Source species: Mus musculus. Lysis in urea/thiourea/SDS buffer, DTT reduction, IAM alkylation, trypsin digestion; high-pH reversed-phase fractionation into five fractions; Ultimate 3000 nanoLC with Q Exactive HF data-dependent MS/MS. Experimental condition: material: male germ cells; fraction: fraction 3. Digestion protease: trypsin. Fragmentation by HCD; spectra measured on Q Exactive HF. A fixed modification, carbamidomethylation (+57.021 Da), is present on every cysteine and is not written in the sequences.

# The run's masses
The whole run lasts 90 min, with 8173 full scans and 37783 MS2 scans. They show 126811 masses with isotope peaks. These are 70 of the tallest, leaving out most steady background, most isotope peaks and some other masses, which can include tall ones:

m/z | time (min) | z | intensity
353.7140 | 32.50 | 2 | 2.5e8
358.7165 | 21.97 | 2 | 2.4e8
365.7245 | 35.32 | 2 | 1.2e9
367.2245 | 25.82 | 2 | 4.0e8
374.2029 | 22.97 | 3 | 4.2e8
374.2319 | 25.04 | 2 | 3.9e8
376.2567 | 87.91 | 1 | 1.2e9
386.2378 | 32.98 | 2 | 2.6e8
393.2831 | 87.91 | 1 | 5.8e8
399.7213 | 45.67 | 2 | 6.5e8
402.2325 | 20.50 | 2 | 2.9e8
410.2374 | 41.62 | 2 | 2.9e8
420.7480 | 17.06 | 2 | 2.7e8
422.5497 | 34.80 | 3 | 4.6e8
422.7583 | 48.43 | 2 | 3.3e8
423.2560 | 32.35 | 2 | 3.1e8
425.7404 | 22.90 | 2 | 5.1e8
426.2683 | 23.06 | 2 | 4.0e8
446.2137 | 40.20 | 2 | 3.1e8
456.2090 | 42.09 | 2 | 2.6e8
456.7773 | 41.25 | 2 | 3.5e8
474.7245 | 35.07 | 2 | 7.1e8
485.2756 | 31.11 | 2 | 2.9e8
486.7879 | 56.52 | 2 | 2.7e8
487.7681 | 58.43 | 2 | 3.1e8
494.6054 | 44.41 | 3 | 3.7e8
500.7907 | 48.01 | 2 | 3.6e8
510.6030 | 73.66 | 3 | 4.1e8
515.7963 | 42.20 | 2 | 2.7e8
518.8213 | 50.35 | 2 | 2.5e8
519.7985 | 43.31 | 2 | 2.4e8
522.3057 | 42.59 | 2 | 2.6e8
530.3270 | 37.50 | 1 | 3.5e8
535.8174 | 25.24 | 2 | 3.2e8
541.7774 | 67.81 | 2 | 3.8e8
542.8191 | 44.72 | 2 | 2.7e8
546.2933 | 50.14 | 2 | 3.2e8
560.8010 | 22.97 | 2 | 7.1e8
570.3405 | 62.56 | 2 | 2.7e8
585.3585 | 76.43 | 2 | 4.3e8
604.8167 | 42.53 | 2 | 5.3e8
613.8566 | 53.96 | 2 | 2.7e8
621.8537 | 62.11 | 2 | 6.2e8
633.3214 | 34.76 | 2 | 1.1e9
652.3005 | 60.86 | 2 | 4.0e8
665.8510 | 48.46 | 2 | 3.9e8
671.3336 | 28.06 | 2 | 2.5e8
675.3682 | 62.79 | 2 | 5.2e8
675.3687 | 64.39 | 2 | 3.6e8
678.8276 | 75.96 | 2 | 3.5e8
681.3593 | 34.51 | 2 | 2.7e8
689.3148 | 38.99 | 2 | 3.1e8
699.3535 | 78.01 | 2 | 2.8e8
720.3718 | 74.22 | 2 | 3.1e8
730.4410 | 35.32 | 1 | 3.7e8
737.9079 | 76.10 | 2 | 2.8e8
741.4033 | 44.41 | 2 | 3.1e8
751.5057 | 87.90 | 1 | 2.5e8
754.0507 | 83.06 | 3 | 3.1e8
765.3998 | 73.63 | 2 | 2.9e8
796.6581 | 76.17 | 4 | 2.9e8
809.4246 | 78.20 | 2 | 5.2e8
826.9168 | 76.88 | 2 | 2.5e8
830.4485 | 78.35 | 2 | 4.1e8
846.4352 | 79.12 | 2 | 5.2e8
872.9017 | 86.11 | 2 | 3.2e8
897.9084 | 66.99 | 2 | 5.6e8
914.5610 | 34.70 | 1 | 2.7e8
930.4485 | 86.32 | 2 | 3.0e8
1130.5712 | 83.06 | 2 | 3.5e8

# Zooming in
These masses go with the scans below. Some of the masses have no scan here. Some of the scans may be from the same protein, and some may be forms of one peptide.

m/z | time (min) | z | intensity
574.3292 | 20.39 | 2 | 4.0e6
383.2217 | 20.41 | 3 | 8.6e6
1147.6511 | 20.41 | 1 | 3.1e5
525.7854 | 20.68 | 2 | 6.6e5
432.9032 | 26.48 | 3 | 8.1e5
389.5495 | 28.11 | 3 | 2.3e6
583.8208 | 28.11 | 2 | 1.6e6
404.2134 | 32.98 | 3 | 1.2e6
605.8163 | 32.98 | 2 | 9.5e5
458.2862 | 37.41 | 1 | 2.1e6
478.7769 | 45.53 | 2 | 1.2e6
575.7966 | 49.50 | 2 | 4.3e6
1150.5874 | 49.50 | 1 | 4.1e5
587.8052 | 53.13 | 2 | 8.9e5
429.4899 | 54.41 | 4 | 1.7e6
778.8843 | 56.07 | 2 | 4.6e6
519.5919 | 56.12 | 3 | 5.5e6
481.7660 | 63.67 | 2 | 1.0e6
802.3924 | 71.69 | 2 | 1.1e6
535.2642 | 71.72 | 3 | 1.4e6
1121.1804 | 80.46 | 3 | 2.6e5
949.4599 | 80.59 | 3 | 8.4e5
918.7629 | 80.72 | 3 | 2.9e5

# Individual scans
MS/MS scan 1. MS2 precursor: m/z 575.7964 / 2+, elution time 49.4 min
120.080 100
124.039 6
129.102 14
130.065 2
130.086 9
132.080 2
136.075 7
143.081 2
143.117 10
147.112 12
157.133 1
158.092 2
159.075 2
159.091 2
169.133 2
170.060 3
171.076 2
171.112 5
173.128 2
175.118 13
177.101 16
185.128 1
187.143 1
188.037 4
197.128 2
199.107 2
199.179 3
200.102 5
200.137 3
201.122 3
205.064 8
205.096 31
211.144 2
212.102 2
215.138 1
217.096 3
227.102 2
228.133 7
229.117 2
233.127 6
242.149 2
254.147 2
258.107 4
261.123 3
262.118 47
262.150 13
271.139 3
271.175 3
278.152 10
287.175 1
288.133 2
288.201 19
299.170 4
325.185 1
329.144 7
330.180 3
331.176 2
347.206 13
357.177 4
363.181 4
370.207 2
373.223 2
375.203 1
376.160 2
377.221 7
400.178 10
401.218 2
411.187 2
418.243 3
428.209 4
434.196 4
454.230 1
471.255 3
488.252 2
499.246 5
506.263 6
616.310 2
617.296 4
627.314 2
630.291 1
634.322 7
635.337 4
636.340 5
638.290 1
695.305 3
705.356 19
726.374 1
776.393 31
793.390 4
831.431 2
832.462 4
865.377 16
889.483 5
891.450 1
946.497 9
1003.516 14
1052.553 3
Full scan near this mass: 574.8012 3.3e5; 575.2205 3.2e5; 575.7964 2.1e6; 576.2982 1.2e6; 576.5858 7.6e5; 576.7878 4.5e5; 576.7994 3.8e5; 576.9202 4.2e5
Top candidate: FGGLAAQEVMK
Certainty: confident
Alternatives: none
Ions assigned:
120.080	imm(F)
262.118	b3
205.096	b2
776.393	y7
705.356	y6
177.101	a2
1003.516	y10
129.102	y1-H2O
347.206	a4
147.112	y1
143.117	internal-GL-CO
278.152	y2
400.178	internal-AAQE
130.086	y1-NH3
946.497	y9
634.322	y5
228.133	internal-GGL
377.221	y3
329.144	internal-AQE
506.263	y4
889.483	y8
200.102	internal-AQ
171.112	internal-GL
258.107	internal-QE
617.296	y5-NH3
428.209	internal-AQEV
357.177	internal-QEV
299.170	internal-GGLA
271.139	internal-AAQ
201.122	internal-EV-CO
261.123	y2-NH3
242.149	internal-GLA
616.310	y5-H2O
143.081	internal-AA
488.252	y4-H2O
229.117	internal-EV
185.128	internal-LA
375.203	b4
157.133	internal-LA-CO

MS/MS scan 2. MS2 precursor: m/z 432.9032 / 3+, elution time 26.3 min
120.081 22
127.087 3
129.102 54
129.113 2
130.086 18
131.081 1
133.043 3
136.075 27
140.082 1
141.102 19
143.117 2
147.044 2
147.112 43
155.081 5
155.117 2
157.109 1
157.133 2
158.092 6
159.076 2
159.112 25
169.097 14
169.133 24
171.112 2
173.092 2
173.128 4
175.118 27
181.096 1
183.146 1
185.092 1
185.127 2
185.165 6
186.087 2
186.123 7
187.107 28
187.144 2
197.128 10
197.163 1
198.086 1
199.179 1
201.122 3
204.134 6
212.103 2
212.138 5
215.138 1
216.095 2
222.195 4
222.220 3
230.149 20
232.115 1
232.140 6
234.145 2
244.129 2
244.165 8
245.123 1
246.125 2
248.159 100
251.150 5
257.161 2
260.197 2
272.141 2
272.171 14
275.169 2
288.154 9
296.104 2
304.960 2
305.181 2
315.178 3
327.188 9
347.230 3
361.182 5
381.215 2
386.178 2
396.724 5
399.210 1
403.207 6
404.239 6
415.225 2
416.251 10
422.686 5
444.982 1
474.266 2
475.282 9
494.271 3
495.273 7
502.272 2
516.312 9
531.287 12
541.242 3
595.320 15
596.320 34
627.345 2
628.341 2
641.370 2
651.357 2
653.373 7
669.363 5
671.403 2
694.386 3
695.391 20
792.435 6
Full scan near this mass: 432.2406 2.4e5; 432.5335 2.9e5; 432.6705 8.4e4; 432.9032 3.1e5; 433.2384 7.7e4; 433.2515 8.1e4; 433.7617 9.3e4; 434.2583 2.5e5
Top candidate: SARPLSGPGIEGR
Certainty: fairly confident
Alternatives: none
Ions assigned:
175.118	y1
595.320	b6-NH3
531.287	y5
232.140	y2
158.092	b3++
669.363	b7
361.182	y3
315.178	b3
641.370	a7
159.076	b2
651.357	b7-H2O
628.341	y6
129.113	imm(R)
474.266	y4
157.109	y1-H2O
131.081	a2
181.096	y3++

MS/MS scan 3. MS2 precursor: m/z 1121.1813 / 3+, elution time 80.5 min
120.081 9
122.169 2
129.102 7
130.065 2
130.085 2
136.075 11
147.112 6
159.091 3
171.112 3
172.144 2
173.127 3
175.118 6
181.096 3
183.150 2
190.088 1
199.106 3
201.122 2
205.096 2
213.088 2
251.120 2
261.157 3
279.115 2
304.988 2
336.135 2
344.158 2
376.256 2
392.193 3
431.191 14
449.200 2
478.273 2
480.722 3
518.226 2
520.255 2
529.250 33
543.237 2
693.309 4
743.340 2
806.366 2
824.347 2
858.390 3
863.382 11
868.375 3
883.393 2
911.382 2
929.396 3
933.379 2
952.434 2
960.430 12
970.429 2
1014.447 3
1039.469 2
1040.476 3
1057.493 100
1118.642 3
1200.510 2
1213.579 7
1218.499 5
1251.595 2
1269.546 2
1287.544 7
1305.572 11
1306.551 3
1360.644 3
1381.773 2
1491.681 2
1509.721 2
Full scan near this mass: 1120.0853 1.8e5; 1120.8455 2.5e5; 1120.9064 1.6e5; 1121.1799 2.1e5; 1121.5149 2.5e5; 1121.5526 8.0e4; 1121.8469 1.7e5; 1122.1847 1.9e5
Top candidate: VSGPDSSLDSSWSPTYSVM(ox)FGVPPGPTNEMSK isolated at M+2
Certainty: leaning
Alternatives: VSGPDSSLDSSWSP(ox)TYSVMFGVPPGPTNEMSK isolated at M+2 (doubtful)
Ions assigned under the best match:
1057.493	y10
529.250	y10++
960.430	y9
136.075	imm(Y)
863.382	y8
120.081	imm(F)
1287.544	b13-H2O
129.102	y1-H2O
1213.579	y12
147.112	y1
181.096	internal-PT-H2O
480.722	y9++
159.091	imm(W)
171.112	internal-PT-CO
173.127	internal-SL-CO
1040.476	y10-NH3
199.106	internal-PT
1360.644	y13
1039.469	y10-H2O
1200.510	b12-H2O
449.200	internal-SPTY
201.122	internal-SL
806.366	y7
205.096	internal-FG
130.085	y1-NH3
543.237	b6

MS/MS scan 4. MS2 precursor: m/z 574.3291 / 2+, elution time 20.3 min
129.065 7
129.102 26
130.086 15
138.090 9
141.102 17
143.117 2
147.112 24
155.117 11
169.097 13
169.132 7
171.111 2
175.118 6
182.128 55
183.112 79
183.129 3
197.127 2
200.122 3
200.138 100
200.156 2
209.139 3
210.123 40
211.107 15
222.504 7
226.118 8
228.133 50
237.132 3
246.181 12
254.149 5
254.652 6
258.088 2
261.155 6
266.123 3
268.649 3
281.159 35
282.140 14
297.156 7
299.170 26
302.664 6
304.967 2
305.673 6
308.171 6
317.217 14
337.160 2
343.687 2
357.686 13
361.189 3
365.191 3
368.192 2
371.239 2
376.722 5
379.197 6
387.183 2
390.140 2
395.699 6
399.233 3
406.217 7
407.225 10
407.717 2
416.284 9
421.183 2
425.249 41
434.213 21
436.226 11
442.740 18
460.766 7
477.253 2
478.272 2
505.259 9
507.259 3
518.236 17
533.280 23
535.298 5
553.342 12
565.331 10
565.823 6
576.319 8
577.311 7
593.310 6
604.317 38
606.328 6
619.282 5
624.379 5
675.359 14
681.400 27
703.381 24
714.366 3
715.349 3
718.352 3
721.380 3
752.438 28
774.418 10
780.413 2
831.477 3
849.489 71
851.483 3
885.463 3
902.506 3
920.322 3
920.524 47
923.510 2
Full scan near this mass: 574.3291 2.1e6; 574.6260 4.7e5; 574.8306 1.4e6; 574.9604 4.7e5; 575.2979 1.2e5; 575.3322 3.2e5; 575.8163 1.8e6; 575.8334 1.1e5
Top candidate: QVAPAGAHVAVK
Certainty: confident
Alternatives: none
Ions assigned:
200.138	a2
849.489	y9
228.133	b2
920.524	y10
425.249	y9++
210.123	b2-H2O
281.159	b3-H2O
752.438	y8
681.400	y7
129.102	y1-H2O
299.170	b3
147.112	y1
533.280	internal-PAGAHV
434.213	internal-PAGAH
442.740	b10-H2O++
141.102	internal-AP-CO
130.086	y1-NH3
211.107	b2-NH3
317.217	y3
282.140	b3-NH3
357.686	b8-H2O++
169.097	internal-AP
246.181	y2
553.342	y5
416.284	y4
226.118	internal-PAG
297.156	internal-APAG
460.766	y10++
577.311	b7-H2O
129.065	internal-AG
308.171	internal-AHV
379.197	b4-NH3
376.722	y8++
624.379	y6
266.123	internal-GAH
714.366	b8-H2O
365.191	internal-GAHV
209.139	internal-HV-CO
237.132	internal-HV
715.349	b8-NH3
337.160	internal-AGAH
143.117	internal-VA-CO
171.111	internal-VA
Further peaks fit a co-eluting peptide: RELHGQSPVVTPCNK (3+), giving y2 261.155, b3 399.233, y3 421.183, y4 518.236, b5 593.310, y5 619.282, y6 718.352

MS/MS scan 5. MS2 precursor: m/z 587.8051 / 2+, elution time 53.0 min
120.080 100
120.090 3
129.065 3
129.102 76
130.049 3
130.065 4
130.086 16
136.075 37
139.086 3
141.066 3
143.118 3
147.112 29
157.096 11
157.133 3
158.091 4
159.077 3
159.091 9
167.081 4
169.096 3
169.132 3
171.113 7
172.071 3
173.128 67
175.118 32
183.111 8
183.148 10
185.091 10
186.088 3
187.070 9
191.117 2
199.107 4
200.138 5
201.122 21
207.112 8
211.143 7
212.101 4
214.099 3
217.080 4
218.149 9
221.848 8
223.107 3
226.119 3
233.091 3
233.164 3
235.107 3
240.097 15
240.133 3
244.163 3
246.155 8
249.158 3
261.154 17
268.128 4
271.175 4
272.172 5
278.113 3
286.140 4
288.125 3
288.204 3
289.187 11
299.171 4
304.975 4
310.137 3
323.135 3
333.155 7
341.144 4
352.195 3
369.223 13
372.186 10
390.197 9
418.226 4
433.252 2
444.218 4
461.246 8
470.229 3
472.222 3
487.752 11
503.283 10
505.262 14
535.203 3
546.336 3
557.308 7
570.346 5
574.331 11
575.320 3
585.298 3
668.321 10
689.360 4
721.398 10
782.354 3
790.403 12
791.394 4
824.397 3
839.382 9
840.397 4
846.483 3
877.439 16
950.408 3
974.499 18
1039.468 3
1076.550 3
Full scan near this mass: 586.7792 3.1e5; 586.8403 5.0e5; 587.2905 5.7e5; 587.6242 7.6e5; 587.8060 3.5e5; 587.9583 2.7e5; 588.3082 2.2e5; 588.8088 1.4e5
Top candidate: SLPSTWIENK
Certainty: confident
Alternatives: none
Ions assigned:
129.102	y1-H2O
173.128	a2
147.112	y1
201.122	b2
974.499	y8
261.154	y2
130.086	y1-NH3
877.439	y7
790.403	y6
487.752	y8++
372.186	y3-H2O
503.283	y4
159.091	imm(W)
390.197	y3
183.111	b2-H2O
268.128	internal-PST-H2O
689.360	y5
286.140	internal-PST
585.298	internal-PSTWI

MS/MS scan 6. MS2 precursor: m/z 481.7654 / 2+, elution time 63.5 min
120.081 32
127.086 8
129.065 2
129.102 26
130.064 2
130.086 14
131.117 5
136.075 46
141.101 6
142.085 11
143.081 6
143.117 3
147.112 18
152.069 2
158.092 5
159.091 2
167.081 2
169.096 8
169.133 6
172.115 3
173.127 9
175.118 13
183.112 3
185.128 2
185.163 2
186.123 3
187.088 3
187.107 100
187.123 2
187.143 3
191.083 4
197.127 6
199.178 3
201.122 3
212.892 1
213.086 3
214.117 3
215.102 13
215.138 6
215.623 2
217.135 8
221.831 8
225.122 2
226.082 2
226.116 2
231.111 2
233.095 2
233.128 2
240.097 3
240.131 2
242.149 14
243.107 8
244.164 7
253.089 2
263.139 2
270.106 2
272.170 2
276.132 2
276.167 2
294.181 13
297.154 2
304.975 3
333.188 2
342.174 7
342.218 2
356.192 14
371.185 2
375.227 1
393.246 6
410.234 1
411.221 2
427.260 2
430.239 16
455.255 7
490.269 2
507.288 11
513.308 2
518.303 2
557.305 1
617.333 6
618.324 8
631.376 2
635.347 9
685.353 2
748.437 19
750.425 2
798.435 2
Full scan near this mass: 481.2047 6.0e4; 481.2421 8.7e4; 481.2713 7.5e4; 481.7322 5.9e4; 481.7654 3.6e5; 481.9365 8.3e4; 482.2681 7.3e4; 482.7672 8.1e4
Top candidate: DVLQNVFK
Certainty: confident
Alternatives: none
Ions assigned:
187.107	a2
120.081	imm(F)
129.102	y1-H2O
748.437	y6
147.112	y1
130.086	y1-NH3
356.192	internal-LQN
294.181	y2
215.102	b2
507.288	y4
635.347	y5
618.324	y5-NH3
342.174	internal-QNV
455.255	internal-VLQN
393.246	y3
276.167	y2-H2O
490.269	y4-NH3

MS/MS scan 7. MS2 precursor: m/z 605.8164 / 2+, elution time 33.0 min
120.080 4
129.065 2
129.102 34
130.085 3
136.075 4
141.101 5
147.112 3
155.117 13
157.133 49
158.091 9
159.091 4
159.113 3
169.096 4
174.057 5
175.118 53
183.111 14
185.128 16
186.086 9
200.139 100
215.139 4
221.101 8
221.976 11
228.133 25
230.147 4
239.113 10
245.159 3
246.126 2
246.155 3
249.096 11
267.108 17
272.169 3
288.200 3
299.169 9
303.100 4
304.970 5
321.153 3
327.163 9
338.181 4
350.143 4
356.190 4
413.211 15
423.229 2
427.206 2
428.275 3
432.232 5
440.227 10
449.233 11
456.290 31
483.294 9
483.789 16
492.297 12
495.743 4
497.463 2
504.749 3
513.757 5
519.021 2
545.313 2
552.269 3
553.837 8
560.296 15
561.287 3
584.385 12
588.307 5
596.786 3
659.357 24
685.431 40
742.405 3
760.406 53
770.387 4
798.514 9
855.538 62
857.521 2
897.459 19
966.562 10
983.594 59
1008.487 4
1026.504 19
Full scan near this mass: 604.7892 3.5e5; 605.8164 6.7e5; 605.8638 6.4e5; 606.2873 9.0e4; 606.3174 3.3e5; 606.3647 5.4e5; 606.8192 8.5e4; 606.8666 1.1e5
Top candidate: AIEHTVQWAR
Certainty: confident
Alternatives: none
Ions assigned:
760.406	y6
175.118	y1
157.133	a2
659.357	y5
897.459	y7
1026.504	y8
185.128	b2
560.296	y4
449.233	y7++
440.227	y7-H2O++
158.091	y1-NH3
432.232	y3
513.757	y8++
159.091	imm(W)
338.181	internal-HTV
1008.487	y8-H2O
552.269	b5
246.155	y2
561.287	y9-H2O++
504.749	y8-H2O++

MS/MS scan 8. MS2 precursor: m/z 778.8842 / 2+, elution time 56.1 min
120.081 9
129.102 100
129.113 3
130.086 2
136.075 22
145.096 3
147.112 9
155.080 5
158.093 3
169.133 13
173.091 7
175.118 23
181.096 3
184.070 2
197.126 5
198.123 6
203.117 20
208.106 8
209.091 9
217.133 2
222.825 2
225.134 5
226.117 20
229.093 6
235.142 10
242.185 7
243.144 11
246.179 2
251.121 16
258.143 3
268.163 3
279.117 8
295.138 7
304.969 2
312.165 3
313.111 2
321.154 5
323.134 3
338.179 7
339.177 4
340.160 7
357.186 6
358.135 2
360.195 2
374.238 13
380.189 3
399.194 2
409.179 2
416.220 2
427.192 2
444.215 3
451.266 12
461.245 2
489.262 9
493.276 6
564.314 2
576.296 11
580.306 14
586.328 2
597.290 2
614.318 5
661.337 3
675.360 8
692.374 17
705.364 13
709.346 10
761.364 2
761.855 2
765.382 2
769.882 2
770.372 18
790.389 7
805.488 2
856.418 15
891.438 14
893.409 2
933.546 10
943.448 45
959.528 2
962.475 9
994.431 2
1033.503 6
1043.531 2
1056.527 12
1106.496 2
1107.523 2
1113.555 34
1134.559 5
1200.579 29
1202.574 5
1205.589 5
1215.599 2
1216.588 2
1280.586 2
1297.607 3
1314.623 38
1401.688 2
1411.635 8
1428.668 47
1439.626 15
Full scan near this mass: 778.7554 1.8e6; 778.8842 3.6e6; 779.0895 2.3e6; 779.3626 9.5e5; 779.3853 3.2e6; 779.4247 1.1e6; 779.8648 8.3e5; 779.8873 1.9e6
Top candidate: KNNSGLSFEELYR
Certainty: confident
Alternatives: none
Ions assigned:
1428.668	y12
943.448	y7
1314.623	y11
1113.555	y9
1200.579	y10
175.118	y1
136.075	imm(Y)
226.117	b2-NH3
770.372	parent-NH3++
856.418	y6
580.306	y4
1056.527	y8
451.266	y3
243.144	b2
709.346	y5
120.081	imm(F)
1411.635	y12-NH3
338.179	y2
340.160	b3-NH3
229.093	internal-NN
357.186	b3
614.318	b6
1202.574	b11-NH3
225.134	b2-H2O
321.154	y2-NH3
339.177	b3-H2O
129.113	imm(R)
444.215	b4
258.143	internal-SGL
1297.607	y11-NH3
158.093	y1-NH3
769.882	parent-H2O++
597.290	b6-NH3
586.328	a6
427.192	b4-NH3
416.220	a4
1106.496	b10

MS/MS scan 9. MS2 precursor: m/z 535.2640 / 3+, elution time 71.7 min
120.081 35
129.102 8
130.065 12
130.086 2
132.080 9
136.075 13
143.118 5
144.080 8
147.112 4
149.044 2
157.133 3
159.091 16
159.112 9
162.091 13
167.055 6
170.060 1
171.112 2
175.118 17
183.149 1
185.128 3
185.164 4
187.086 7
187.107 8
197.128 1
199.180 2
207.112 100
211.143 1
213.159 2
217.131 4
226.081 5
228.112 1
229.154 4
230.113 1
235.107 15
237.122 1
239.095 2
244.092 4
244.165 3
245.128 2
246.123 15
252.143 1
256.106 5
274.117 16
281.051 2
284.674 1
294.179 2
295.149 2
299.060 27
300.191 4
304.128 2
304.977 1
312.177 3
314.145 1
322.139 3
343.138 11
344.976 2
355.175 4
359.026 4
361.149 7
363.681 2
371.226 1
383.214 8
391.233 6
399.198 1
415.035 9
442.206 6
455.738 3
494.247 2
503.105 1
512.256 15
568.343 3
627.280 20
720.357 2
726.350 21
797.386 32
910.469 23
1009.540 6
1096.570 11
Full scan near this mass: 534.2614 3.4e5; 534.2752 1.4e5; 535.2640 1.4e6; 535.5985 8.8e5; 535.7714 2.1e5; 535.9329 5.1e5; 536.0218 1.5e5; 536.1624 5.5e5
Top candidate: SFSWSVLAVDEAHR
Certainty: confident
Alternatives: none
Ions assigned:
207.112	a2
120.081	imm(F)
797.386	y7
910.469	y8
726.350	y6
627.280	y5
175.118	y1
159.091	imm(W)
274.117	internal-SW
512.256	y4
246.123	internal-SW-CO
235.107	b2
343.138	internal-SWS-H2O
1096.570	y10
159.112	internal-SV-CO
187.107	internal-SV
383.214	y3
361.149	internal-SWS
1009.540	y9
256.106	internal-SW-H2O
143.118	internal-AV-CO
300.191	internal-SVL
185.164	internal-VL-CO
312.177	y2
322.139	b3
185.128	internal-LA
157.133	internal-LA-CO
455.738	y8++
171.112	internal-AV
295.149	y2-NH3
363.681	y6++
304.128	b3-H2O
494.247	y4-H2O
213.159	internal-VL
371.226	internal-SVLA
314.145	y5++
399.198	y7++

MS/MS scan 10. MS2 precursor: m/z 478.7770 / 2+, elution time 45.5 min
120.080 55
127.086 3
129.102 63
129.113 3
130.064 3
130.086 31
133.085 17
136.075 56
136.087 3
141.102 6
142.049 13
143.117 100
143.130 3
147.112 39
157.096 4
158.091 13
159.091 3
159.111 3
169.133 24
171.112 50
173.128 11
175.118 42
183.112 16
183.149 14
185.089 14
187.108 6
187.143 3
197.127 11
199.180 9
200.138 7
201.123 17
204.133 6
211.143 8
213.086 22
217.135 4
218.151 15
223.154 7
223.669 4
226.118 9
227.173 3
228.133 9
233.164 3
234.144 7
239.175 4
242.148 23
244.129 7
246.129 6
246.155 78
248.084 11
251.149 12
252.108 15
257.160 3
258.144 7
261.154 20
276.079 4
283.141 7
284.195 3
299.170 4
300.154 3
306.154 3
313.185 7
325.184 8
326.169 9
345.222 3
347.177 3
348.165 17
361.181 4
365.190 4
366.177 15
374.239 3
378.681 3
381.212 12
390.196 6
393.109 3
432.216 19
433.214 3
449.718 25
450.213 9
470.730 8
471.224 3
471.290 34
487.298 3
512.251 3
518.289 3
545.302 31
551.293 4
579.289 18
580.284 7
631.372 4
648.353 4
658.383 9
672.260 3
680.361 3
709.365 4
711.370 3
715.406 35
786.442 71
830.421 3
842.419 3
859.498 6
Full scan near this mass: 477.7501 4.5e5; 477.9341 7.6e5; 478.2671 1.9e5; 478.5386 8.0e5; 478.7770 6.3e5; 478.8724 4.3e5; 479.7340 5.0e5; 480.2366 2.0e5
Top candidate: AVAGLLADAR
Certainty: confident
Alternatives: none
Ions assigned:
143.117	a2
246.155	y2
786.442	y8
171.112	b2
175.118	y1
715.406	y7
545.302	y5
242.148	b3
432.216	y4
158.091	y1-NH3
658.383	y6
228.133	internal-VAG
361.181	y3
299.170	b4
129.113	imm(R)
284.195	internal-GLL
300.154	internal-LAD

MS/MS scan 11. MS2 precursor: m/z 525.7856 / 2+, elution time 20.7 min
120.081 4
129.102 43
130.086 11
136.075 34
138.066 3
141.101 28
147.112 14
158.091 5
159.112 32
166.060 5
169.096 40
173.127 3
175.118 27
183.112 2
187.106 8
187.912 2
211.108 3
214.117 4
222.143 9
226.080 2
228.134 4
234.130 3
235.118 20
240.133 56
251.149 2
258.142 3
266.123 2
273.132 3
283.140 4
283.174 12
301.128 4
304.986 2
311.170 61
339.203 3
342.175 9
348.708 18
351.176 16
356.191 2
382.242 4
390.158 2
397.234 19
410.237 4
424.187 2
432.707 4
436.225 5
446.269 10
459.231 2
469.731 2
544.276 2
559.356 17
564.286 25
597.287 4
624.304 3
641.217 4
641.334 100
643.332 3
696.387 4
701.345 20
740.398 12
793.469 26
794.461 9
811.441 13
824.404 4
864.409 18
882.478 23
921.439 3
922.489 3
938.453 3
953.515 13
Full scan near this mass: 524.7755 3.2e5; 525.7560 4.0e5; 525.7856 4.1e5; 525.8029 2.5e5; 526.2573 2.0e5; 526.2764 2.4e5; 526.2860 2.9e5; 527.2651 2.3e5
Top candidate: PAAAVPGQPSR
Certainty: confident
Alternatives: none
Ions assigned:
641.334	y6
311.170	b4
240.133	b3
169.096	b2
141.101	a2
175.118	y1
882.478	y9
811.441	y8
953.515	y10
283.174	a4
740.398	y7
342.175	y3-NH3
158.091	y1-NH3
410.237	b5
382.242	a5
283.140	internal-PGQ
214.117	internal-AAA
624.304	y6-NH3
339.203	internal-AAVP
544.276	y5

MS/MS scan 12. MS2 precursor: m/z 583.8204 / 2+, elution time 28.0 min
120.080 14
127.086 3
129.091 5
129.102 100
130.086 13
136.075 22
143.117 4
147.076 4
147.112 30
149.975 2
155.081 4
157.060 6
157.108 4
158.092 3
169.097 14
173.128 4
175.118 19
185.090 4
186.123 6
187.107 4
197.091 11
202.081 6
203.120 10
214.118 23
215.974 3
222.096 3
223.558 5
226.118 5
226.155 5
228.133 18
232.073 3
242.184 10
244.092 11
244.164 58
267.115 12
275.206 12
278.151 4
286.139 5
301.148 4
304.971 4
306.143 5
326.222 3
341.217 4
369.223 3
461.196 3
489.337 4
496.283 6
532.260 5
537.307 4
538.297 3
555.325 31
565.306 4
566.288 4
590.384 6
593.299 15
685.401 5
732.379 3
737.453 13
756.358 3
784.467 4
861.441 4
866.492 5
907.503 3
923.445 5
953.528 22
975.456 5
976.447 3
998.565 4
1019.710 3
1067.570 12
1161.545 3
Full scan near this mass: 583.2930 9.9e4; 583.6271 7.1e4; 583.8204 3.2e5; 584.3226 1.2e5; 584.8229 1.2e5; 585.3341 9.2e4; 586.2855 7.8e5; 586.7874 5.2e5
Top candidate: VNSEFTTLKK
Certainty: confident
Alternatives: none
Ions assigned:
129.102	y1-H2O
147.112	y1
214.118	b2
953.528	y8
120.080	imm(F)
737.453	y6
130.086	y1-NH3
1067.570	y9
275.206	y2
197.091	b2-NH3
590.384	y5
186.123	a2
866.492	y7
301.148	b3
489.337	y4

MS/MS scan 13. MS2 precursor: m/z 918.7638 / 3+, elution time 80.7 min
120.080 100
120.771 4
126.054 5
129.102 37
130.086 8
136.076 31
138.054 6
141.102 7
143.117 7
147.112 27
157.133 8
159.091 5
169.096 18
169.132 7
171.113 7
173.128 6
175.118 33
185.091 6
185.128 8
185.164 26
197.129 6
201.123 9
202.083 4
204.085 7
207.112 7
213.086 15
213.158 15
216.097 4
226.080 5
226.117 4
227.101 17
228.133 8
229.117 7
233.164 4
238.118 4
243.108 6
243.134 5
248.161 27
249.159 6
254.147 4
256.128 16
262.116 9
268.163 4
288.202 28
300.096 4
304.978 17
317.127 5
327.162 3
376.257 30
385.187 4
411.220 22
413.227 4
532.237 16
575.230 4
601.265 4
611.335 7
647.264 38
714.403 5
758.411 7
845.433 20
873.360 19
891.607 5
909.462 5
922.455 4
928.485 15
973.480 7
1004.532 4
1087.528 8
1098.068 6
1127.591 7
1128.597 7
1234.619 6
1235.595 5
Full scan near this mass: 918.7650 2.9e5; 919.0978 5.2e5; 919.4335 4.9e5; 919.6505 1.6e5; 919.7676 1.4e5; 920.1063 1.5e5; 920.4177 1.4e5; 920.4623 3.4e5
Top candidate: LVPASFEDPEFNSSFNQSFSLYTK
Certainty: fairly confident
Alternatives: none
Ions assigned:
120.080	imm(F)
647.264	internal-PASFED
129.102	y1-H2O
136.076	imm(Y)
147.112	y1
248.161	y2
185.164	a2
411.220	y3
845.433	y7
532.237	internal-PASFE
256.128	internal-PAS
213.158	b2
130.086	y1-NH3
1087.528	y9
611.335	y5
758.411	y6
973.480	y8
1234.619	y10
268.163	internal-VPA
254.147	y4-NH3++
238.118	internal-PAS-H2O

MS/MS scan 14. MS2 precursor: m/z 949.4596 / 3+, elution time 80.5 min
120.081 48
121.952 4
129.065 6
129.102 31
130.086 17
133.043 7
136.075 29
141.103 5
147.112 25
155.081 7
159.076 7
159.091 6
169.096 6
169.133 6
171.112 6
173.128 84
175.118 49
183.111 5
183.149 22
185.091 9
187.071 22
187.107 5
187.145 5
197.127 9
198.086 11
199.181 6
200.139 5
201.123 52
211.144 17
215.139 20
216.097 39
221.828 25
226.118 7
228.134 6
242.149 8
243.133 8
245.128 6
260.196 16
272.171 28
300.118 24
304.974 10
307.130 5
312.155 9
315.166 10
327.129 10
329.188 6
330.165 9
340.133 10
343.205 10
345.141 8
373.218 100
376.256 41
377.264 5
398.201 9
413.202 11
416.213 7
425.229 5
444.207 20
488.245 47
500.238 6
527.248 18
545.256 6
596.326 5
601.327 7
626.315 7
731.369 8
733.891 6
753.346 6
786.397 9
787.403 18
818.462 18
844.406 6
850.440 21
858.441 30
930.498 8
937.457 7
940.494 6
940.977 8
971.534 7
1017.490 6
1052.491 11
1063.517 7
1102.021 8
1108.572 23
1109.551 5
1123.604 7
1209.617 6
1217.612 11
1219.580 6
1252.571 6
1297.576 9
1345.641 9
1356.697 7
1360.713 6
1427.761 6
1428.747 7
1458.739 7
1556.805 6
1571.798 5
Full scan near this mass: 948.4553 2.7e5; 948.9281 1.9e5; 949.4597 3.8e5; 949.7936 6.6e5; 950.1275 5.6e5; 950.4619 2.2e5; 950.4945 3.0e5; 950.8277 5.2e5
Top candidate: unknown

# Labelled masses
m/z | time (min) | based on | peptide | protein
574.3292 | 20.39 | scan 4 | QVAPAGAHVAVK | Nol9
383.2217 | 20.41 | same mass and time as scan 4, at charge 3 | QVAPAGAHVAVK | Nol9
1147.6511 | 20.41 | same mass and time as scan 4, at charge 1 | QVAPAGAHVAVK | Nol9
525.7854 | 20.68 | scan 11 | PAAAVPGQPSR | Arhgef17
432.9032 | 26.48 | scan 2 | SARPLSGPGIEGR | Arhgef17
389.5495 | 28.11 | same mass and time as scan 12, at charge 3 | VNSEFTTLKK | Nol9
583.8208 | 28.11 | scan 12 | VNSEFTTLKK | Nol9
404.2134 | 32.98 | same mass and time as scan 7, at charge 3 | AIEHTVQWAR | Uba1y
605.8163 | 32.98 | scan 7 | AIEHTVQWAR | Uba1y
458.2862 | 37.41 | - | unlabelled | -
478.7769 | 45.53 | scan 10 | AVAGLLADAR | Psma3
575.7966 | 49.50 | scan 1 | FGGLAAQEVMK | Uba1y
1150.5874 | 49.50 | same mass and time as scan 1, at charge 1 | FGGLAAQEVMK | Uba1y
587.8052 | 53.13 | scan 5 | SLPSTWIENK | Ret
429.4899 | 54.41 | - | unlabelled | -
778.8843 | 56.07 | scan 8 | KNNSGLSFEELYR | Cul3
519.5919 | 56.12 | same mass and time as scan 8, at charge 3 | KNNSGLSFEELYR | Cul3
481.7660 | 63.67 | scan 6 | DVLQNVFK | Recql
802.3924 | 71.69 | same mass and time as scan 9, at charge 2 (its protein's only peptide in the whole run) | SFSWSVLAVDEAHR | Chd1l (rests on one peptide)
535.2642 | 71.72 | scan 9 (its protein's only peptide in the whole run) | SFSWSVLAVDEAHR | Chd1l (rests on one peptide)
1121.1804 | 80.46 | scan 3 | VSGPDSSLDSSWSPTYSVM(ox)FGVPPGPTNEMSK isolated at M+2 (site uncertain) | Uba1y
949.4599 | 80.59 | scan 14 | unlabelled | -
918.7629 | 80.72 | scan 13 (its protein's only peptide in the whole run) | LVPASFEDPEFNSSFNQSFSLYTK | Ate1 (rests on one peptide)

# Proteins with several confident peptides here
- Scans 1, 3 and 7: 3 peptides of Ubiquitin-like modifier-activating enzyme 1 Y (Uba1y, P31254). These scans cover residues 12-43, 400-410 and 639-648 of its 1058 residues.
- Scans 2 and 11: 2 peptides of Rho guanine nucleotide exchange factor 17 (Arhgef17, Q80U35). These scans cover residues 46-56 and 184-196 of its 2057 residues.
- Scans 4 and 12: 2 peptides of Polynucleotide 5'-hydroxyl-kinase NOL9 (Nol9, Q3TZX8). These scans cover residues 64-75 and 273-282 of its 714 residues.